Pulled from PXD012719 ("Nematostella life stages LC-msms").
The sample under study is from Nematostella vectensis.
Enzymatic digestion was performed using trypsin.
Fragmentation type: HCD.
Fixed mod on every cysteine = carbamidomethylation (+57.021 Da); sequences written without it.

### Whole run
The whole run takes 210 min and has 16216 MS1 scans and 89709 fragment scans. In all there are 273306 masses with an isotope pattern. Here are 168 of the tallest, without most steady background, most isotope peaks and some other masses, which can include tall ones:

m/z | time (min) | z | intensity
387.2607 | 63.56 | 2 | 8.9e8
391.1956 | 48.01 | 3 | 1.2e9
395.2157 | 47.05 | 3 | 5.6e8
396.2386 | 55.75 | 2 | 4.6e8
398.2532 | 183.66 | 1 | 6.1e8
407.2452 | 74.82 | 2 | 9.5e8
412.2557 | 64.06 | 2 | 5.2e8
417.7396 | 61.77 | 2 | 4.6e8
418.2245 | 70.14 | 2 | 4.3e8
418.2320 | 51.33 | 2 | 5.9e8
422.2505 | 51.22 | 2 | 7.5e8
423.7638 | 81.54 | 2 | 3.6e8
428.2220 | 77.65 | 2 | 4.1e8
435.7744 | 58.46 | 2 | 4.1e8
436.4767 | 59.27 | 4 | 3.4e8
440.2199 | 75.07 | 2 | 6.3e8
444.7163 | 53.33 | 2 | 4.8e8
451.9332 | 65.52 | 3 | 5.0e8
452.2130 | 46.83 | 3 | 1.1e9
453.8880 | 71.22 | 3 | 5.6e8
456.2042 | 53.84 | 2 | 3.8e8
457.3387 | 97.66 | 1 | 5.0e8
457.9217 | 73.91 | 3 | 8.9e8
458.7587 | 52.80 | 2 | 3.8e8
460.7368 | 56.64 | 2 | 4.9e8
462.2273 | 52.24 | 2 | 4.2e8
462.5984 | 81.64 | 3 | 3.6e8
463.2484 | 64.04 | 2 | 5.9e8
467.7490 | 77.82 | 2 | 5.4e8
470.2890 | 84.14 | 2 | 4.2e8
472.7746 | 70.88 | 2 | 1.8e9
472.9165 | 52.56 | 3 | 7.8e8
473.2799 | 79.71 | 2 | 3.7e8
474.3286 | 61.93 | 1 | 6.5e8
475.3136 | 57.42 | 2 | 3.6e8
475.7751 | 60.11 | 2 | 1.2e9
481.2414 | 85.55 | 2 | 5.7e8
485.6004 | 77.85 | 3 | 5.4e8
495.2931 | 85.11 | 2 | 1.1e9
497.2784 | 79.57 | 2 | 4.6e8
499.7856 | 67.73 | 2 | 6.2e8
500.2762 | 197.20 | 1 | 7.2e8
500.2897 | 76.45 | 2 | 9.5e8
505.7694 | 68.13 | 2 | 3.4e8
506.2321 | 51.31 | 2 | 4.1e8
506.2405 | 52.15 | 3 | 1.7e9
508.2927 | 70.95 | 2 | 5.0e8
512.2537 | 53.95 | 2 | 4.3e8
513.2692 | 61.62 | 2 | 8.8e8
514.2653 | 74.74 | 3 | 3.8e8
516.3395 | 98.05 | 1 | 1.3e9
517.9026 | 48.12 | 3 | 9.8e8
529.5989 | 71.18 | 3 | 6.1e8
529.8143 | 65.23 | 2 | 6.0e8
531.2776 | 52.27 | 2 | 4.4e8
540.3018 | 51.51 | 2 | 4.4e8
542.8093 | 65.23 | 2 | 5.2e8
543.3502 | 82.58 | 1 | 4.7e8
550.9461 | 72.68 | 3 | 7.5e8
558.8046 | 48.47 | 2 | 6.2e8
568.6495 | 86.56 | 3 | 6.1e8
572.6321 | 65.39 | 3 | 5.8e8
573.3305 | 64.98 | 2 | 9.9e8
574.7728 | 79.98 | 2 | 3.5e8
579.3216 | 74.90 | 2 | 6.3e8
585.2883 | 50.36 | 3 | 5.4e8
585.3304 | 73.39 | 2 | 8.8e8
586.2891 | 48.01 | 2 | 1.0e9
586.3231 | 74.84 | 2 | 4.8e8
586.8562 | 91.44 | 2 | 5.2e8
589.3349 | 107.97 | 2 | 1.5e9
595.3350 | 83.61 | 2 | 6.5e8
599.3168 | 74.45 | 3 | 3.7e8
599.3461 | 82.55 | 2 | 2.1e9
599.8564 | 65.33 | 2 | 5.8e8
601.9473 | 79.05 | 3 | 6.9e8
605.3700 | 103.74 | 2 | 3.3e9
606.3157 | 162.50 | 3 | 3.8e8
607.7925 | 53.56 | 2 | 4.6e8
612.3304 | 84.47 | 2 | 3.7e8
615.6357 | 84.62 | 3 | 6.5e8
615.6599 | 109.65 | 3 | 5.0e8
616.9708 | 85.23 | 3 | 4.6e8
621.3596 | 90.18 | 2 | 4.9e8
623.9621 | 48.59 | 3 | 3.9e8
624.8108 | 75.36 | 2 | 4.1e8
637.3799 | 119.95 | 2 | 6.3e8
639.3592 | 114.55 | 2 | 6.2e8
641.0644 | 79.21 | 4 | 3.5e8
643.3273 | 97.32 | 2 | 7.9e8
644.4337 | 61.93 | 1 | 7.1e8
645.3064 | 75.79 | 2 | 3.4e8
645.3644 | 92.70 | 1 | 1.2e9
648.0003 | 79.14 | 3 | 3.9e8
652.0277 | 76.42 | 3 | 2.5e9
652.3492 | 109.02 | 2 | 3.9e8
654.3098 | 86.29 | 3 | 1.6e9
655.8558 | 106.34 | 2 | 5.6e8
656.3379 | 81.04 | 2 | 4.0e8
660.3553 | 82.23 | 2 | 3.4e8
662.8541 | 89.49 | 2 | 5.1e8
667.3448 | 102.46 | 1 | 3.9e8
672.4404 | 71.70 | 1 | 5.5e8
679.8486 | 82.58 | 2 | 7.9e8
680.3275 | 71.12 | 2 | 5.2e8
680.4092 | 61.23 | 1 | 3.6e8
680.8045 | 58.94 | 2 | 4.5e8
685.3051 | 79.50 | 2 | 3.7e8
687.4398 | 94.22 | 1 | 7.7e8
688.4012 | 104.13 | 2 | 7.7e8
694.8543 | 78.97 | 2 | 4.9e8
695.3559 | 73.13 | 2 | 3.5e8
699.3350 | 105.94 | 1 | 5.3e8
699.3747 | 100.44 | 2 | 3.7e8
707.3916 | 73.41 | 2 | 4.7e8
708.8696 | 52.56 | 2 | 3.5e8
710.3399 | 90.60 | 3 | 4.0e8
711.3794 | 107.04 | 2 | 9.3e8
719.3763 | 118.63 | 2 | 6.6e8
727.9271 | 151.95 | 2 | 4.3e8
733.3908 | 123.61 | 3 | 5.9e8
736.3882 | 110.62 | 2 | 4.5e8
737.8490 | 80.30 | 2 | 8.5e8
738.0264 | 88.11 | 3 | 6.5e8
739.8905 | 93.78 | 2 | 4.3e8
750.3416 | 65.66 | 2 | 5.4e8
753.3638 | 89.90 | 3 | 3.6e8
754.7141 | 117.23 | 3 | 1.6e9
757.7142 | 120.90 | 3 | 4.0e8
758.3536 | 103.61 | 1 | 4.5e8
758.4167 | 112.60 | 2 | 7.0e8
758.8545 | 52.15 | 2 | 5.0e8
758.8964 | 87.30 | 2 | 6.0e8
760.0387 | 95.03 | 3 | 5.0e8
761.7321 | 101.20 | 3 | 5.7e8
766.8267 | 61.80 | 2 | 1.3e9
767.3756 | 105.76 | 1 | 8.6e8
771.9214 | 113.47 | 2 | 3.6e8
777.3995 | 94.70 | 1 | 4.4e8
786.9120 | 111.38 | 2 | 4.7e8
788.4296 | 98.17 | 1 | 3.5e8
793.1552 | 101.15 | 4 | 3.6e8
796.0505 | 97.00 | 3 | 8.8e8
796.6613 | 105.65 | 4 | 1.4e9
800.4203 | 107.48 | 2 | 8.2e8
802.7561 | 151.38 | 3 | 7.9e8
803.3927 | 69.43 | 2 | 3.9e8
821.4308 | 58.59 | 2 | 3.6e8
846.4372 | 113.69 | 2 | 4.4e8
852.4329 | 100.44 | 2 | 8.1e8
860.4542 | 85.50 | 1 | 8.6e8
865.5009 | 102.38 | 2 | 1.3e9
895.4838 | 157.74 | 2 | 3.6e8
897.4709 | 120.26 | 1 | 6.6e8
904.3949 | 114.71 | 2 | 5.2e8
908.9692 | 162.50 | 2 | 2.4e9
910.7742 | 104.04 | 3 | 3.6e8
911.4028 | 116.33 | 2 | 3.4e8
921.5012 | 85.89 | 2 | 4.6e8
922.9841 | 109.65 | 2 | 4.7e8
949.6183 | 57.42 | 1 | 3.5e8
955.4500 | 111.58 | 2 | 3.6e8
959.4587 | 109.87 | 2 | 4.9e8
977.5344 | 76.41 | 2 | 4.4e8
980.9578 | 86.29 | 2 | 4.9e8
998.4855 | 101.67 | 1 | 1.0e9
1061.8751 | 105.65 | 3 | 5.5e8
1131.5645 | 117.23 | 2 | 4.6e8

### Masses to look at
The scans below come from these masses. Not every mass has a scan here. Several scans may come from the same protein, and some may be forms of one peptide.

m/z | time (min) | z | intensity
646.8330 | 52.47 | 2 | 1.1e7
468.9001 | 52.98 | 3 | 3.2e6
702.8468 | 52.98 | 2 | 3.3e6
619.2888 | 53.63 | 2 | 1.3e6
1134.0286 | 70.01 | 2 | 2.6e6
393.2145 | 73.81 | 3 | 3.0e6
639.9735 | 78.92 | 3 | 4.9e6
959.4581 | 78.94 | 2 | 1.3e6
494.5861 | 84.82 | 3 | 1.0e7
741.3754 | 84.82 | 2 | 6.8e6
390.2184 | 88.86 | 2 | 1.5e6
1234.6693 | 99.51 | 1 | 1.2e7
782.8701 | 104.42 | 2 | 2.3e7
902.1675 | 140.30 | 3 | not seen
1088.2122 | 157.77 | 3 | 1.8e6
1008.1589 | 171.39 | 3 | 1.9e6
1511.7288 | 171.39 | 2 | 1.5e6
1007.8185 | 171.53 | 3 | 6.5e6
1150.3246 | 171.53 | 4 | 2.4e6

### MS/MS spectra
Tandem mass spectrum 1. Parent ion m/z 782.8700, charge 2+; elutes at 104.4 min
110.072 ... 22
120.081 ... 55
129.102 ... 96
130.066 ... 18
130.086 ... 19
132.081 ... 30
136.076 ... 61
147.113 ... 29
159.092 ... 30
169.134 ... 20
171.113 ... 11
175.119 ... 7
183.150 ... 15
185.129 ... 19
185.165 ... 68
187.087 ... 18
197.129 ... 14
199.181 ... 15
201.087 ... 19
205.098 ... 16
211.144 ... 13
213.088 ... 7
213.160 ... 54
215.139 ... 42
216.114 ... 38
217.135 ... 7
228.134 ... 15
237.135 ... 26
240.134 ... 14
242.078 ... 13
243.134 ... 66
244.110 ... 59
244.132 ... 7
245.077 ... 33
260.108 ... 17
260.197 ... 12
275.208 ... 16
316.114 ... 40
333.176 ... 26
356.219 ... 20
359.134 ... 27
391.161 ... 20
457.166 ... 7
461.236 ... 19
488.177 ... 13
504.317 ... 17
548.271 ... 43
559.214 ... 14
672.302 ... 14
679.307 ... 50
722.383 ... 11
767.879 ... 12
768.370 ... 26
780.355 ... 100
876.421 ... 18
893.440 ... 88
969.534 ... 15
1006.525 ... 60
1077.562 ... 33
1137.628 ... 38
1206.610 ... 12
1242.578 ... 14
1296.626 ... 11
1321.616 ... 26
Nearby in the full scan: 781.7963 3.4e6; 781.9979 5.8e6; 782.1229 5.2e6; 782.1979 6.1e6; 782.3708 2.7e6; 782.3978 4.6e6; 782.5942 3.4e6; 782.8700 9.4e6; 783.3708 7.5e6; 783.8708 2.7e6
Sequence: GWDEALLTMSQGEK
Est. probability: 99%
Annotation:
129.102  y1-18
130.086  y1-17
147.113  y1
159.092  Imm-W
185.129  int. AL
197.129  int. LT-18
201.087  int. EA
215.139  int. LT
216.114  a2
244.110  b2
245.077  int. DE
316.114  int. DEA
333.176  y3
359.134  b3
461.236  y4
488.177  b4
548.271  y5
559.214  b5
672.302  b6
679.307  y6
780.355  y7
876.421  y8-17
893.440  y8
1006.525  y9
1077.562  y10
1206.610  y11

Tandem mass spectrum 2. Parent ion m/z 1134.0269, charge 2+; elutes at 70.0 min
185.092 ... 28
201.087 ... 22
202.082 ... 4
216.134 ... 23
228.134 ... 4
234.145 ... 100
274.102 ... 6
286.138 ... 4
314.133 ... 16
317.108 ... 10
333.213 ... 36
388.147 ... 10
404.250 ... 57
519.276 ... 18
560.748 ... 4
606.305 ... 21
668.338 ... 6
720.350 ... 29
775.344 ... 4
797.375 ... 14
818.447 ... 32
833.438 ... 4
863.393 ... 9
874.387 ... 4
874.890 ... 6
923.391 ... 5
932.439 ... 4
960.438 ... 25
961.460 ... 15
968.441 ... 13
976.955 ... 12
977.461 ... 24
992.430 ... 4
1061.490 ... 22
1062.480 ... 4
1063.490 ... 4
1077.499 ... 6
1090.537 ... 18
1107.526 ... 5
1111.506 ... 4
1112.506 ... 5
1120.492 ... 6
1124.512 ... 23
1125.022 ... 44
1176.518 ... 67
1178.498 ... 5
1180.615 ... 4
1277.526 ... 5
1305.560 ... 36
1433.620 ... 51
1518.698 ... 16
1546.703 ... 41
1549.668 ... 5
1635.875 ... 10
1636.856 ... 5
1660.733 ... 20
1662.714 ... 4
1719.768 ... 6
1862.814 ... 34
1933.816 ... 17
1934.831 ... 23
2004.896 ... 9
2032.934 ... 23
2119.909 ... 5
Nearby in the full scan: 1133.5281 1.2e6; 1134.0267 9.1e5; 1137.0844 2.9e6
Sequence: [+43.0058]-AAEPTREYTDEQLNSDAVSK
Est. probability: 75%
Annotation:
216.134  y2-18
234.145  y2
274.102  int. SDA
286.138  int. DAV
317.108  int. NSD
333.213  y3
388.147  int. NSDA
404.250  y4
519.276  y5
606.305  y6
720.350  y7
833.438  y8
874.890  b15^2
923.391  b16-18^2
968.441  y17-17^2
976.955  y17^2
977.461  y17^2 iso1
1062.480  b9
1063.490  b9 iso1
1090.537  y10
1125.022  parent-18^2
1934.831  b17

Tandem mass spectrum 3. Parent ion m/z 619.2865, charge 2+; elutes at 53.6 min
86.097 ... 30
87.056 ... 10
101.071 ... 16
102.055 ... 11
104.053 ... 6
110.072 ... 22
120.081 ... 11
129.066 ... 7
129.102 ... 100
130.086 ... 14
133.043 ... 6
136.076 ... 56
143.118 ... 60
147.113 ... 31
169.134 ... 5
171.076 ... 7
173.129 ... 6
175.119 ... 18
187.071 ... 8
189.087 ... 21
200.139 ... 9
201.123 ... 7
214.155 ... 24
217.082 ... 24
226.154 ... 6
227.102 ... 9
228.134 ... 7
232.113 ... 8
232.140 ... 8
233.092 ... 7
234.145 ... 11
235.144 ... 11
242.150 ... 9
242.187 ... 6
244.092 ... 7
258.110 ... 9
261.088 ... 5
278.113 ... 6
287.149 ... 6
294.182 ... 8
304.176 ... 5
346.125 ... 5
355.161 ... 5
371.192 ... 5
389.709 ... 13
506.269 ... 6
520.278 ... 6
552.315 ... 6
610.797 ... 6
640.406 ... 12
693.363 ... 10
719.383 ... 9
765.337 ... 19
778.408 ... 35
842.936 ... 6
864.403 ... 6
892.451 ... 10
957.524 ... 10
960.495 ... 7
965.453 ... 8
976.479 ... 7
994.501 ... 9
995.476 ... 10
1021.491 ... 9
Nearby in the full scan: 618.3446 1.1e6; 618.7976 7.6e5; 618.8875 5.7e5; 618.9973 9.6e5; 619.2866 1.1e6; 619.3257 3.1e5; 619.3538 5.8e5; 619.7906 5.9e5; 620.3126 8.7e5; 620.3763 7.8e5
Sequence: SEENPELTYR
Est. probability: 99%
Annotation:
86.097  Imm-L/I
87.056  Imm-N
102.055  Imm-E
136.076  Imm-Y
175.119  y1
189.087  a2
217.082  b2
346.125  b3
389.709  y6^2
552.315  y4
778.408  y6
892.451  y7
1021.491  y8

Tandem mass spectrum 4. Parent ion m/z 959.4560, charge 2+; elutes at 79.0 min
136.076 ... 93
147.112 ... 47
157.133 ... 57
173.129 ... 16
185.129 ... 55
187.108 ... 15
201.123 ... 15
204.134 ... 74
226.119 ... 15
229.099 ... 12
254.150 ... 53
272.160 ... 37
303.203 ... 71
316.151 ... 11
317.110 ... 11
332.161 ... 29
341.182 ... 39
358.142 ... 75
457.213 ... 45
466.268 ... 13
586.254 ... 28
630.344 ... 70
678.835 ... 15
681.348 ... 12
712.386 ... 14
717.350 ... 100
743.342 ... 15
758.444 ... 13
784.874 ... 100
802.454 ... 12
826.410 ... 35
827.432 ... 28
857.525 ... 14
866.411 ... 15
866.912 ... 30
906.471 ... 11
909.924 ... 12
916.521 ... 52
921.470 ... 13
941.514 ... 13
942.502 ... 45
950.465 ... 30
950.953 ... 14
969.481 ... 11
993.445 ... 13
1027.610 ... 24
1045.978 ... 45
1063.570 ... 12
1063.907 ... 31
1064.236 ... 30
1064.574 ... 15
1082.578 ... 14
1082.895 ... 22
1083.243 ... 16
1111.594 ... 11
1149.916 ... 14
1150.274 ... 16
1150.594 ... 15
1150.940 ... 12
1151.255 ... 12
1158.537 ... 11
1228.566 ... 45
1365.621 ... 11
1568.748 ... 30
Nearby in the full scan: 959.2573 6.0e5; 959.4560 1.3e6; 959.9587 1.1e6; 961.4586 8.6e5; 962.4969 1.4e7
Sequence: VSYPDKGDMVSCLYVGK
Est. probability: 99%
Annotation:
136.076  Imm-Y
147.112  y1
187.108  b2
204.134  y2
303.203  y3
332.161  b3-18
341.182  int. PDK
466.268  y4
678.835  y12^2
784.874  y14^2
826.410  y7
866.411  y15^2
866.912  y15^2 iso1
909.924  y16^2
950.465  parent-18^2
950.953  parent-17^2
993.445  b9
1228.566  y11
1568.748  y14

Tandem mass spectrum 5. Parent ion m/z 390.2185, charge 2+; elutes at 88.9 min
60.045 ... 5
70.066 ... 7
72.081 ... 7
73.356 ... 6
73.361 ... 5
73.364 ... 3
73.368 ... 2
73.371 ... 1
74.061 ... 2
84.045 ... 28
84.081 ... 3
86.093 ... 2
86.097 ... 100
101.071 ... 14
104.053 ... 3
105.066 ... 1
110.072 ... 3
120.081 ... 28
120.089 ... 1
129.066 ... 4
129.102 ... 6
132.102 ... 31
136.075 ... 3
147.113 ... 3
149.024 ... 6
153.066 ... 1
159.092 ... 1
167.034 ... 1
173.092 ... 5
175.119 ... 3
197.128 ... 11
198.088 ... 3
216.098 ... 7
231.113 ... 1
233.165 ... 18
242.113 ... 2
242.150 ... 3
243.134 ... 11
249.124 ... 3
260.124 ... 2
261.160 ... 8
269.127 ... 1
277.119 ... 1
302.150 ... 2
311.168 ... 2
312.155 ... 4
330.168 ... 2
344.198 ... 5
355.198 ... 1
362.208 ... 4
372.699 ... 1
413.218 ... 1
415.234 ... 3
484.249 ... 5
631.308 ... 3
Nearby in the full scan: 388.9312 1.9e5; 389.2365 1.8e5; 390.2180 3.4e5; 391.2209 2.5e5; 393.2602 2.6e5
Sequence: not identified

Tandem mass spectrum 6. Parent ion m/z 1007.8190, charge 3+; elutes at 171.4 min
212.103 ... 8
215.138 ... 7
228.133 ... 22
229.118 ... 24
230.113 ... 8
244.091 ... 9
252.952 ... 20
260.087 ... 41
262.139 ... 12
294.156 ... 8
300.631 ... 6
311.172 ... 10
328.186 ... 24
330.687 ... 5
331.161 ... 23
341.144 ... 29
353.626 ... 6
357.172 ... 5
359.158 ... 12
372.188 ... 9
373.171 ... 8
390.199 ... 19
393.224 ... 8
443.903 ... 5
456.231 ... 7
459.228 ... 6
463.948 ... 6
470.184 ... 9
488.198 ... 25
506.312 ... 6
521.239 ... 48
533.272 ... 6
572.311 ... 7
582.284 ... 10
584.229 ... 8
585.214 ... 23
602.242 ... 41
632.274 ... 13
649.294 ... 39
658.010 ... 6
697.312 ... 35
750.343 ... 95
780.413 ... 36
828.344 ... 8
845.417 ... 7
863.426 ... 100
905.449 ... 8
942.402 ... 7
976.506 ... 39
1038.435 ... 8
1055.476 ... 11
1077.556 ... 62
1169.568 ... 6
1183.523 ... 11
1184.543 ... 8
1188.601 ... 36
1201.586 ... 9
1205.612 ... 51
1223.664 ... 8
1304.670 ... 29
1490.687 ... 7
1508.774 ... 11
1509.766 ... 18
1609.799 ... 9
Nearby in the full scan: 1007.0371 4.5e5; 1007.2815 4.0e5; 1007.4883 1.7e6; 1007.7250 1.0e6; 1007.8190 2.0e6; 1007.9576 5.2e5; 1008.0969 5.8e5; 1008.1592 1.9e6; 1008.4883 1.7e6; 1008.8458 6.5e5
Sequence: SGDVENPENLQDLTGFVQTLLTQMQDK with an M+1 precursor
Est. probability: 85%
Also possible: SGDVENPEN[+0.9840]LQDLTGFVQTLLTQMQDK (5%); SGDVENPENLQ[+0.9840]DLTGFVQTLLTQMQDK (5%)
A deamidated peptide is hard to tell from a heavier isotope of the unmodified one.
Annotation for the first candidate:
212.103  int. NP
215.138  int. LT
228.133  int. NL
229.118  int. VE
230.113  int. QT
244.091  int. EN
260.087  b3
262.139  y2
331.161  a4
341.144  b4-18
359.158  b4
372.188  y3-18
373.171  y3-17
390.199  y3
470.184  b5-18
488.198  b5
521.239  y4
582.284  int. PENLQ
584.229  b6-18
585.214  b6-17
602.242  b6
632.274  y5-17
649.294  y5
697.312  int. PENLQD
750.343  y6
828.344  b8
845.417  y7-18
863.426  y7
976.506  y8
1038.435  b10-17
1055.476  b10
1077.556  y9
1183.523  b11
1188.601  y10-17
1201.586  y21-17^2
1205.612  y10
1304.670  y11
1508.774  y13
1509.766  y13 iso1
1609.799  y14

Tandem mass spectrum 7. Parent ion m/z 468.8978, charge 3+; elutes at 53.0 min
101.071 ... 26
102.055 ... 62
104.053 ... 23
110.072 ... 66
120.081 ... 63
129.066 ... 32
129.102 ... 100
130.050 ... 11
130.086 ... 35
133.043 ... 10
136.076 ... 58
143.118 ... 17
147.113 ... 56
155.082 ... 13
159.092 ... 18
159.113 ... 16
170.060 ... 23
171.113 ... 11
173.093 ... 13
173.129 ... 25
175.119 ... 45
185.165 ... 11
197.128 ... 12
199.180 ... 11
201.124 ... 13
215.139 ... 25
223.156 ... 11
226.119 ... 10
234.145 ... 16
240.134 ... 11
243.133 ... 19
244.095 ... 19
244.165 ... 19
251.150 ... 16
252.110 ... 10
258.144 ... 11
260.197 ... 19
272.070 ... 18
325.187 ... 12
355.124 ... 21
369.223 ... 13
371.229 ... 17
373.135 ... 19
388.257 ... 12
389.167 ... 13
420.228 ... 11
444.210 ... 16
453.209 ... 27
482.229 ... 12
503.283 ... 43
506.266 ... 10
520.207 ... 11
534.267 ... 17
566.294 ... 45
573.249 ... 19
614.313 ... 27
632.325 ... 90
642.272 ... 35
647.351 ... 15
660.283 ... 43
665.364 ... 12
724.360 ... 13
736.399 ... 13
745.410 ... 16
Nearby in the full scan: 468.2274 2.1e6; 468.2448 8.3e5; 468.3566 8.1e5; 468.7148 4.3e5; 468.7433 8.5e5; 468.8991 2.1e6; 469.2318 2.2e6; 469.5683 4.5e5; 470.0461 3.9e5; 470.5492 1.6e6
Sequence: KEGEESLEDQLK
Est. probability: 90%
Annotation:
101.071  Imm-Q
102.055  Imm-E
129.102  y1-18
130.086  y1-17
147.113  y1
240.134  b2-18
258.144  b2
260.197  y2
355.124  int. EDQ-18
371.229  y3-17
373.135  int. EDQ
388.257  y3
444.210  b4
503.283  y4
573.249  b5
614.313  y5-18
632.325  y5
642.272  b6-18
660.283  b6
745.410  y6

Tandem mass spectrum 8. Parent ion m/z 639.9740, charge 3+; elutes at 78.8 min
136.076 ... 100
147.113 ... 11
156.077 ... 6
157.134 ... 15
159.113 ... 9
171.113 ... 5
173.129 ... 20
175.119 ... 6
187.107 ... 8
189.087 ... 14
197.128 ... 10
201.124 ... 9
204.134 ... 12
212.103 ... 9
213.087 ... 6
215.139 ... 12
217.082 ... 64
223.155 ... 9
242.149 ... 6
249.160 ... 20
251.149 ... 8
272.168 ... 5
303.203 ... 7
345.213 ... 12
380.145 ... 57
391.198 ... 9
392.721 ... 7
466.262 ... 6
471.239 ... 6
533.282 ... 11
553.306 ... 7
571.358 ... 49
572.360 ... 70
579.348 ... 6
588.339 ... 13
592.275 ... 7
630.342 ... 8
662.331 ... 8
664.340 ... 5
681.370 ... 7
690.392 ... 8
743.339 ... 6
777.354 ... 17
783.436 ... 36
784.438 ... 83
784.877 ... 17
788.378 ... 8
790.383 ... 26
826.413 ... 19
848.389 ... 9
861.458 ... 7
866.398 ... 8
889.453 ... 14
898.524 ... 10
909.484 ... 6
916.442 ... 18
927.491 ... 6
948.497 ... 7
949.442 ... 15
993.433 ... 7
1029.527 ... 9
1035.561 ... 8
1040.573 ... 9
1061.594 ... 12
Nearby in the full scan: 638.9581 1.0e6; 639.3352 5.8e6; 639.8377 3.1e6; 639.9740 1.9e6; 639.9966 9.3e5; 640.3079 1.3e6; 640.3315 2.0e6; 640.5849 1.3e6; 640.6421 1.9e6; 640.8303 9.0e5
Same neutral mass as scan 4, in a different charge state and at about the same time. The peaks in common include that scan's b9, y1, y2, y3, y4, y7, y14^2 and y15^2.
Sequence: VSYPDKGDMVSCLYVGK
Est. probability: 99%
Annotation:
136.076  Imm-Y
147.113  y1
159.113  a2
187.107  b2
204.134  y2
303.203  y3
466.262  y4
579.348  y5
784.877  y14^2
826.413  y7
866.398  y15^2
993.433  b9

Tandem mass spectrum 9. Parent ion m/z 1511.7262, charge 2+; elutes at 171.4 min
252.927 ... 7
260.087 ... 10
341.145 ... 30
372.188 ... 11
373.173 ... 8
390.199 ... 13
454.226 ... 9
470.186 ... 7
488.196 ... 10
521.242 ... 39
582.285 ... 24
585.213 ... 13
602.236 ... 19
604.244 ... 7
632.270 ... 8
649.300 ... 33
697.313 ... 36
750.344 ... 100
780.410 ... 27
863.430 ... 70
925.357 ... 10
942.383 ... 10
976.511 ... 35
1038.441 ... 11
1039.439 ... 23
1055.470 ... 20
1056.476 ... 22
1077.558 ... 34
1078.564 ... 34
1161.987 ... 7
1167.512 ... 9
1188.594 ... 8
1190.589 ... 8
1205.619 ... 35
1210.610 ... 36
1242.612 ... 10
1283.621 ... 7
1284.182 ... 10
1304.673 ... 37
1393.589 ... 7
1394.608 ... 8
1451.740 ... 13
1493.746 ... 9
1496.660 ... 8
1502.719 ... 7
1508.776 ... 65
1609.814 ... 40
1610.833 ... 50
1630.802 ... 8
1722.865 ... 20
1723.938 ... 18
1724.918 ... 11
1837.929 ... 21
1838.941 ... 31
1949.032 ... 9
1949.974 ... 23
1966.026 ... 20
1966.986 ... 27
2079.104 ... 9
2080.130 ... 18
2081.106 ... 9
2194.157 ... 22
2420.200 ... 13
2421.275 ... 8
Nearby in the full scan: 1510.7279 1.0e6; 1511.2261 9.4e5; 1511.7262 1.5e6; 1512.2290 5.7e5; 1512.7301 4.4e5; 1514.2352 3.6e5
Sequence: SGDVENPENLQ[+0.9840]DLTGFVQTLLTQMQDK with an M+1 precursor
Est. probability: 90%
Annotation:
260.087  b3
341.145  b4-18
372.188  y3-18
373.173  y3-17
390.199  y3
454.226  int. PENL
470.186  b5-18
488.196  b5
521.242  y4
585.213  b6-17
602.236  b6
632.270  y5-17
649.300  y5
750.344  y6
863.430  y7
925.357  b9-17
942.383  b9
976.511  y8
1038.441  b10-17
1039.439  b10-17 iso1
1055.470  b10
1056.476  b10 iso1
1077.558  y9
1078.564  y9 iso1
1188.594  y10-17
1205.619  y10
1210.610  y21^2
1304.673  y11
1394.608  b13-18
1451.740  y12
1496.660  b14-17
1502.719  parent-17^2
1508.776  y13
1609.814  y14
1837.929  y16
1838.941  y16 iso1
1949.974  y17-17
1966.986  y17
2420.200  y21

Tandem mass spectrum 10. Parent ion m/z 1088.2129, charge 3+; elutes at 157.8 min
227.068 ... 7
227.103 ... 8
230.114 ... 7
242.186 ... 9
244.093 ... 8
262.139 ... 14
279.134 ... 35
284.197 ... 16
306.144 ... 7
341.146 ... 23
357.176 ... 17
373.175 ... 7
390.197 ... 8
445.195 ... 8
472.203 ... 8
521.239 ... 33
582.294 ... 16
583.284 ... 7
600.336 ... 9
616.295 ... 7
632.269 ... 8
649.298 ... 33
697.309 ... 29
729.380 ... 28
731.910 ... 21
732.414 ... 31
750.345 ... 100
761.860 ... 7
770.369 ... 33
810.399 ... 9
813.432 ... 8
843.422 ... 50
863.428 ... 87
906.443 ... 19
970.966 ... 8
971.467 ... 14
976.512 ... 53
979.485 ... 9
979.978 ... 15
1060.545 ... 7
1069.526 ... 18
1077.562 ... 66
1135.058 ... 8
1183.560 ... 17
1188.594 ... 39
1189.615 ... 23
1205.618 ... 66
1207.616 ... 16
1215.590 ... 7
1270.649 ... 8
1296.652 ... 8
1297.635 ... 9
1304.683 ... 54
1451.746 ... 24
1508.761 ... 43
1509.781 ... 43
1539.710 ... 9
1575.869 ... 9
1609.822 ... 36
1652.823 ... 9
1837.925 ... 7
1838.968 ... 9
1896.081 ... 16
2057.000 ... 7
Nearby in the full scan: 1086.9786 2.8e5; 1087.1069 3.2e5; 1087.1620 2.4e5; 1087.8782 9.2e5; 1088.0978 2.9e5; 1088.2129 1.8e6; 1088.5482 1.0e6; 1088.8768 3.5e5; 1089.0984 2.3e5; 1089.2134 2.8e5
Sequence: IKSGDVENPENLQDLTGFVQTLLTQMQDK with an M+1 precursor
Est. probability: 90%
Annotation:
227.103  int. PE
230.114  int. QT
242.186  b2
244.093  int. EN
262.139  y2
306.144  int. TGF
341.146  int. ENP
357.176  int. ENL
373.175  y3-17
390.197  y3
521.239  y4
583.284  b11-18^2
600.336  b6
632.269  y5-17
649.298  y5
729.380  b7
750.345  y6
761.860  b14-17^2
770.369  b14^2
843.422  b8
863.428  y7
970.966  b18-17^2
971.467  b18-17^2 iso1
976.512  y8
979.485  b18^2
979.978  b18^2 iso1
1060.545  y9-17
1069.526  b10
1077.562  y9
1135.058  b21-17^2
1183.560  b11
1188.594  y10-17
1205.618  y10
1296.652  b12
1304.683  y11
1451.746  y12
1508.761  y13
1539.710  b14
1609.822  y14
1652.823  b15
1837.925  y16
2057.000  b19

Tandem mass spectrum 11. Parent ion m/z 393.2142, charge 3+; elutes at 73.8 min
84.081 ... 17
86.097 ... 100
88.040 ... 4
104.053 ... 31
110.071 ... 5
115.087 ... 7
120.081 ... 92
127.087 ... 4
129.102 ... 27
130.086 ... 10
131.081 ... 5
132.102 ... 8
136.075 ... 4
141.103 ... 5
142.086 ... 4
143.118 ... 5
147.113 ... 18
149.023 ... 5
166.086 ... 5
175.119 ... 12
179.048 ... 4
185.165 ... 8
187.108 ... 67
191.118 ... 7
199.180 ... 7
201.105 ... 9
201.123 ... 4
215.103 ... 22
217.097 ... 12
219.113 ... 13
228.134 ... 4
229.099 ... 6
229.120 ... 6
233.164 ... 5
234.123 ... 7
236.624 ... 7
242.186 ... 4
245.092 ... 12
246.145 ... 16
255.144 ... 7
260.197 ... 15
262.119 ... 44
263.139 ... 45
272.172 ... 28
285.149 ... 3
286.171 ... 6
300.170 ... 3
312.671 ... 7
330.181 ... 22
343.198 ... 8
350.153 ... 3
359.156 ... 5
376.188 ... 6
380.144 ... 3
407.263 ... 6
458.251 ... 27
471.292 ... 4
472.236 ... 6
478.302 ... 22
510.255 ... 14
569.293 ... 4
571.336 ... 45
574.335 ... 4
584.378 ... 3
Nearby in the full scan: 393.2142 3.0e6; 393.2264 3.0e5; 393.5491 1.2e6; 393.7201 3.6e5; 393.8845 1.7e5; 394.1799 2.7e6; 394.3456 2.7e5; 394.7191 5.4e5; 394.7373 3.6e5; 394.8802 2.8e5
Sequence: IKDDPMAFIK
Est. probability: 99%
Annotation:
84.081  Imm-K-17
86.097  Imm-L/I
88.040  Imm-D
104.053  Imm-M
120.081  Imm-F
129.102  y1-18
130.086  y1-17
147.113  y1
236.624  b4^2
242.186  b2
260.197  y2
285.149  b5^2
350.153  int. MAF
359.156  int. KDD
407.263  y3
472.236  b4
478.302  y4
569.293  b5

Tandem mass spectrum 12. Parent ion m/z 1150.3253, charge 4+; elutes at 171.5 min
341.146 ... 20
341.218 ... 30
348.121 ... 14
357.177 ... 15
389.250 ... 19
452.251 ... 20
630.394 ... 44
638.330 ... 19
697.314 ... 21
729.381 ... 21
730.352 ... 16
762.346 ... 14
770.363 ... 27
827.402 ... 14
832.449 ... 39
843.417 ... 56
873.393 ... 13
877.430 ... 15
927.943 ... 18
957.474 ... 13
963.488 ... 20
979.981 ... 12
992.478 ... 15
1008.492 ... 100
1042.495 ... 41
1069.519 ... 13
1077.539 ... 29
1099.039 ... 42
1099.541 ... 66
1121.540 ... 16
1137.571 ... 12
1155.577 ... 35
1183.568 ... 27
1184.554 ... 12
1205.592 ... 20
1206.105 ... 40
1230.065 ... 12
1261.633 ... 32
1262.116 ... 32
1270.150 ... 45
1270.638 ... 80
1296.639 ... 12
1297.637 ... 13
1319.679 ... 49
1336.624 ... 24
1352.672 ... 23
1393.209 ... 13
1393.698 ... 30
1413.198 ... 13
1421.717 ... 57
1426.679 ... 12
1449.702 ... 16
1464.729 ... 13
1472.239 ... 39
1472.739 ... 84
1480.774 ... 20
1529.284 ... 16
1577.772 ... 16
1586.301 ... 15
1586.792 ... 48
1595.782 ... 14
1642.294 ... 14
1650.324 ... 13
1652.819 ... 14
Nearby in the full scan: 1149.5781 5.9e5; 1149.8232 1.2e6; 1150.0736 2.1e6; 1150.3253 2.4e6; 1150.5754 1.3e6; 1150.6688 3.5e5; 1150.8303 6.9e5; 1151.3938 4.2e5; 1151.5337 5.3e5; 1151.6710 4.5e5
Sequence: IKSGDVENPENLQDLTGFVQTLLTQMQDKFQNMSDQIITR with an M+3 precursor
Est. probability: 95%
Annotation:
341.146  int. ENP
357.177  int. ENL
389.250  y3
630.394  y5
697.314  int. PENLQD
729.381  b7
770.363  b14^2
832.449  y7
843.417  b8
877.430  b16^2
927.943  y15^2
963.488  y8
1042.495  y17^2
1069.519  b10
1077.539  y9
1099.039  y18^2
1099.541  y18^2 iso1
1155.577  y19^2
1183.568  b11
1205.592  y10
1206.105  y20^2
1261.633  y21-17^2
1270.150  y21^2
1296.639  b12
1297.637  b12 iso1
1319.679  y22^2
1352.672  y11
1393.209  y23^2
1413.198  y24-17^2
1421.717  y24^2
1472.239  y25^2
1472.739  y25^2 iso1
1480.774  y12
1577.772  y13-18
1586.301  y27^2
1586.792  y27^2 iso1
1595.782  y13
1650.324  y28^2
1652.819  b15

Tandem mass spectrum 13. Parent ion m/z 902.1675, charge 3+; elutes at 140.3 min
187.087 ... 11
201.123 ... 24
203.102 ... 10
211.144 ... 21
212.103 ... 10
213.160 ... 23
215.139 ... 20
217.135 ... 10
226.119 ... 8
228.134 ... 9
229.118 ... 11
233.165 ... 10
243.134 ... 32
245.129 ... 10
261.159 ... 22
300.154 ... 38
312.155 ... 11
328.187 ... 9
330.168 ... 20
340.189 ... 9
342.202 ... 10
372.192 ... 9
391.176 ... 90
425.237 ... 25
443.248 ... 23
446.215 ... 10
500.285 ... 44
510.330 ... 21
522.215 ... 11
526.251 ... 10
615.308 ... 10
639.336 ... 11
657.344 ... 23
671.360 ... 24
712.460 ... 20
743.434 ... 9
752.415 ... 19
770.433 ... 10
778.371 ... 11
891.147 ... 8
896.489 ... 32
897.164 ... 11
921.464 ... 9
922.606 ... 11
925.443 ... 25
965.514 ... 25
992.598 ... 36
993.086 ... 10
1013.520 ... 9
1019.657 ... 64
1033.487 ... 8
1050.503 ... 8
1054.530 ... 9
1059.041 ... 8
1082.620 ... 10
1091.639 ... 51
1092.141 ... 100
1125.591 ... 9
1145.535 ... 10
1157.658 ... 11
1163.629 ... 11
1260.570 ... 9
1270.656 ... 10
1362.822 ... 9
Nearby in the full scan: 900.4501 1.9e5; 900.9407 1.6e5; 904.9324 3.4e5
Sequence: FGWMPTPEGPLKTELPPLPIEILK with an M+1 precursor
Est. probability: 90%
Annotation:
187.087  b2-18
340.189  int. ELP
391.176  b3
510.330  y9^2
522.215  b4
712.460  y6
922.606  y8
992.598  y18^2
1019.657  y9
1091.639  y20^2
1092.141  y20^2 iso1
1362.822  y12

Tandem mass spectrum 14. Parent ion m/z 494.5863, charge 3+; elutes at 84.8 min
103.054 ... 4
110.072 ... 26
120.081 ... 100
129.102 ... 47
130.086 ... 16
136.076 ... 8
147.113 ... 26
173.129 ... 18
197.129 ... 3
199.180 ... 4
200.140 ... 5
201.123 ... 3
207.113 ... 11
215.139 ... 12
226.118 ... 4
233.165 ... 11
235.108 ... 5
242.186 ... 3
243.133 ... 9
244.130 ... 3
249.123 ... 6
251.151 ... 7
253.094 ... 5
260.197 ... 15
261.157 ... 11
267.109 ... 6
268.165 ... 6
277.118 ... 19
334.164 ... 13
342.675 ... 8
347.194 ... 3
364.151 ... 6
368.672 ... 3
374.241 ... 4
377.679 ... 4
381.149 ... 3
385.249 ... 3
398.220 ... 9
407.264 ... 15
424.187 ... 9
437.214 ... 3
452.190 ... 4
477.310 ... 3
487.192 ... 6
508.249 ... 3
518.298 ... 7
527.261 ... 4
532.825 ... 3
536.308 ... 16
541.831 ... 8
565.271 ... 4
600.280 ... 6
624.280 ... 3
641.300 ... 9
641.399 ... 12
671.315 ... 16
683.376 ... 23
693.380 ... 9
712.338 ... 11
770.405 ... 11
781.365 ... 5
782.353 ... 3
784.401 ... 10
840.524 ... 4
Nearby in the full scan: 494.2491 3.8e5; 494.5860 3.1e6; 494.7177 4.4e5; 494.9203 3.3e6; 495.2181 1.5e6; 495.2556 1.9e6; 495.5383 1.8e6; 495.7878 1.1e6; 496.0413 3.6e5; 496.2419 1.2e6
Sequence: FLHENASFEFLK
Est. probability: 99%
Annotation:
110.072  Imm-H
120.081  Imm-F
129.102  y1-18
130.086  y1-17
147.113  y1
233.165  a2
242.186  y2-18
249.123  int. FE-28
251.151  int. LH
260.197  y2
261.157  b2
267.109  int. HE
277.118  int. FE
364.151  int. SFE
381.149  int. HEN
398.220  b3
407.264  y3
424.187  int. FEF
452.190  int. HENA
518.298  y4-18
527.261  b4
536.308  y4
624.280  b5-17
641.300  b5
683.376  y5
712.338  b6
770.405  y6
781.365  b7-18
782.353  b7-17
Likely interfering peptide: YAHDIALIELAKPAVINK, 4+, precursor 495.54. Ions: b2 235.108, y3 374.241, b4 487.192, b5 600.280, y6 641.399, b6 671.315, b7 784.401, y8 840.524

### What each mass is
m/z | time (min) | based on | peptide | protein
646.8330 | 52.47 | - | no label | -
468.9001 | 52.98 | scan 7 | KEGEESLEDQLK | peptidylprolyl isomerase (A7SRS8)
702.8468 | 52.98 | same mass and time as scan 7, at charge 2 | KEGEESLEDQLK | peptidylprolyl isomerase (A7SRS8)
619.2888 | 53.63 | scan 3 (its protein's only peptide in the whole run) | SEENPELTYR | Pentatricopeptide repeat-containing protein (A7SHF8) (rests on one peptide)
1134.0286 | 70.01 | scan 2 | [+43.0058]-AAEPTREYTDEQLNSDAVSK (uncertain) | peptidylprolyl isomerase (A7SRS8), if the peptide is right
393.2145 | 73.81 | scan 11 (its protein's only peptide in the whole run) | IKDDPMAFIK | LDLR chaperone MESD (A7SXU8) (rests on one peptide)
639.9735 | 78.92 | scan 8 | VSYPDKGDMVSCLYVGK | peptidylprolyl isomerase (A7SRS8)
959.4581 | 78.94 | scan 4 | VSYPDKGDMVSCLYVGK | peptidylprolyl isomerase (A7SRS8)
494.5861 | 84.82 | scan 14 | FLHENASFEFLK | peptidylprolyl isomerase (A7SRS8)
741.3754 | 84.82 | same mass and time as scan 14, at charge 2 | FLHENASFEFLK | peptidylprolyl isomerase (A7SRS8)
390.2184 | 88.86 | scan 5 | no label | -
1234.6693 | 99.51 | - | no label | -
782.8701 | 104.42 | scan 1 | GWDEALLTMSQGEK | peptidylprolyl isomerase (A7SRS8)
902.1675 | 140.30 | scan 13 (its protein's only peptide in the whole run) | FGWMPTPEGPLKTELPPLPIEILK with an M+1 precursor | Huntingtin (A7RGU1) (rests on one peptide)
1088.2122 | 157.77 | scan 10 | IKSGDVENPENLQDLTGFVQTLLTQMQDK with an M+1 precursor | Heat shock factor-binding protein 1 (A7SJY7)
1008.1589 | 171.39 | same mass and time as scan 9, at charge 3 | SGDVENPENLQ[+0.9840]DLTGFVQTLLTQMQDK with an M+1 precursor | Heat shock factor-binding protein 1 (A7SJY7)
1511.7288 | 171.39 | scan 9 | SGDVENPENLQ[+0.9840]DLTGFVQTLLTQMQDK with an M+1 precursor | Heat shock factor-binding protein 1 (A7SJY7)
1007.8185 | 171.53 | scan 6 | SGDVENPENLQDLTGFVQTLLTQMQDK with an M+1 precursor | Heat shock factor-binding protein 1 (A7SJY7)
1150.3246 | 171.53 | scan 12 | IKSGDVENPENLQDLTGFVQTLLTQMQDKFQNMSDQIITR with an M+3 precursor | Heat shock factor-binding protein 1 (A7SJY7)

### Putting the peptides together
- Scans 1, 4, 7, 8 and 14: 4 peptides of peptidylprolyl isomerase (NEMVEDRAFT_v1g129106, A7SRS8). These scans cover residues 27-38, 73-84, 121-137 and 175-188 of its 226 residues. Scan 2 may belong here too.
- Scans 6, 9, 10 and 12: 3 peptides of Heat shock factor-binding protein 1 (NEMVEDRAFT_v1g237320, A7SJY7). These scans cover residues 6-45 of its 74 residues.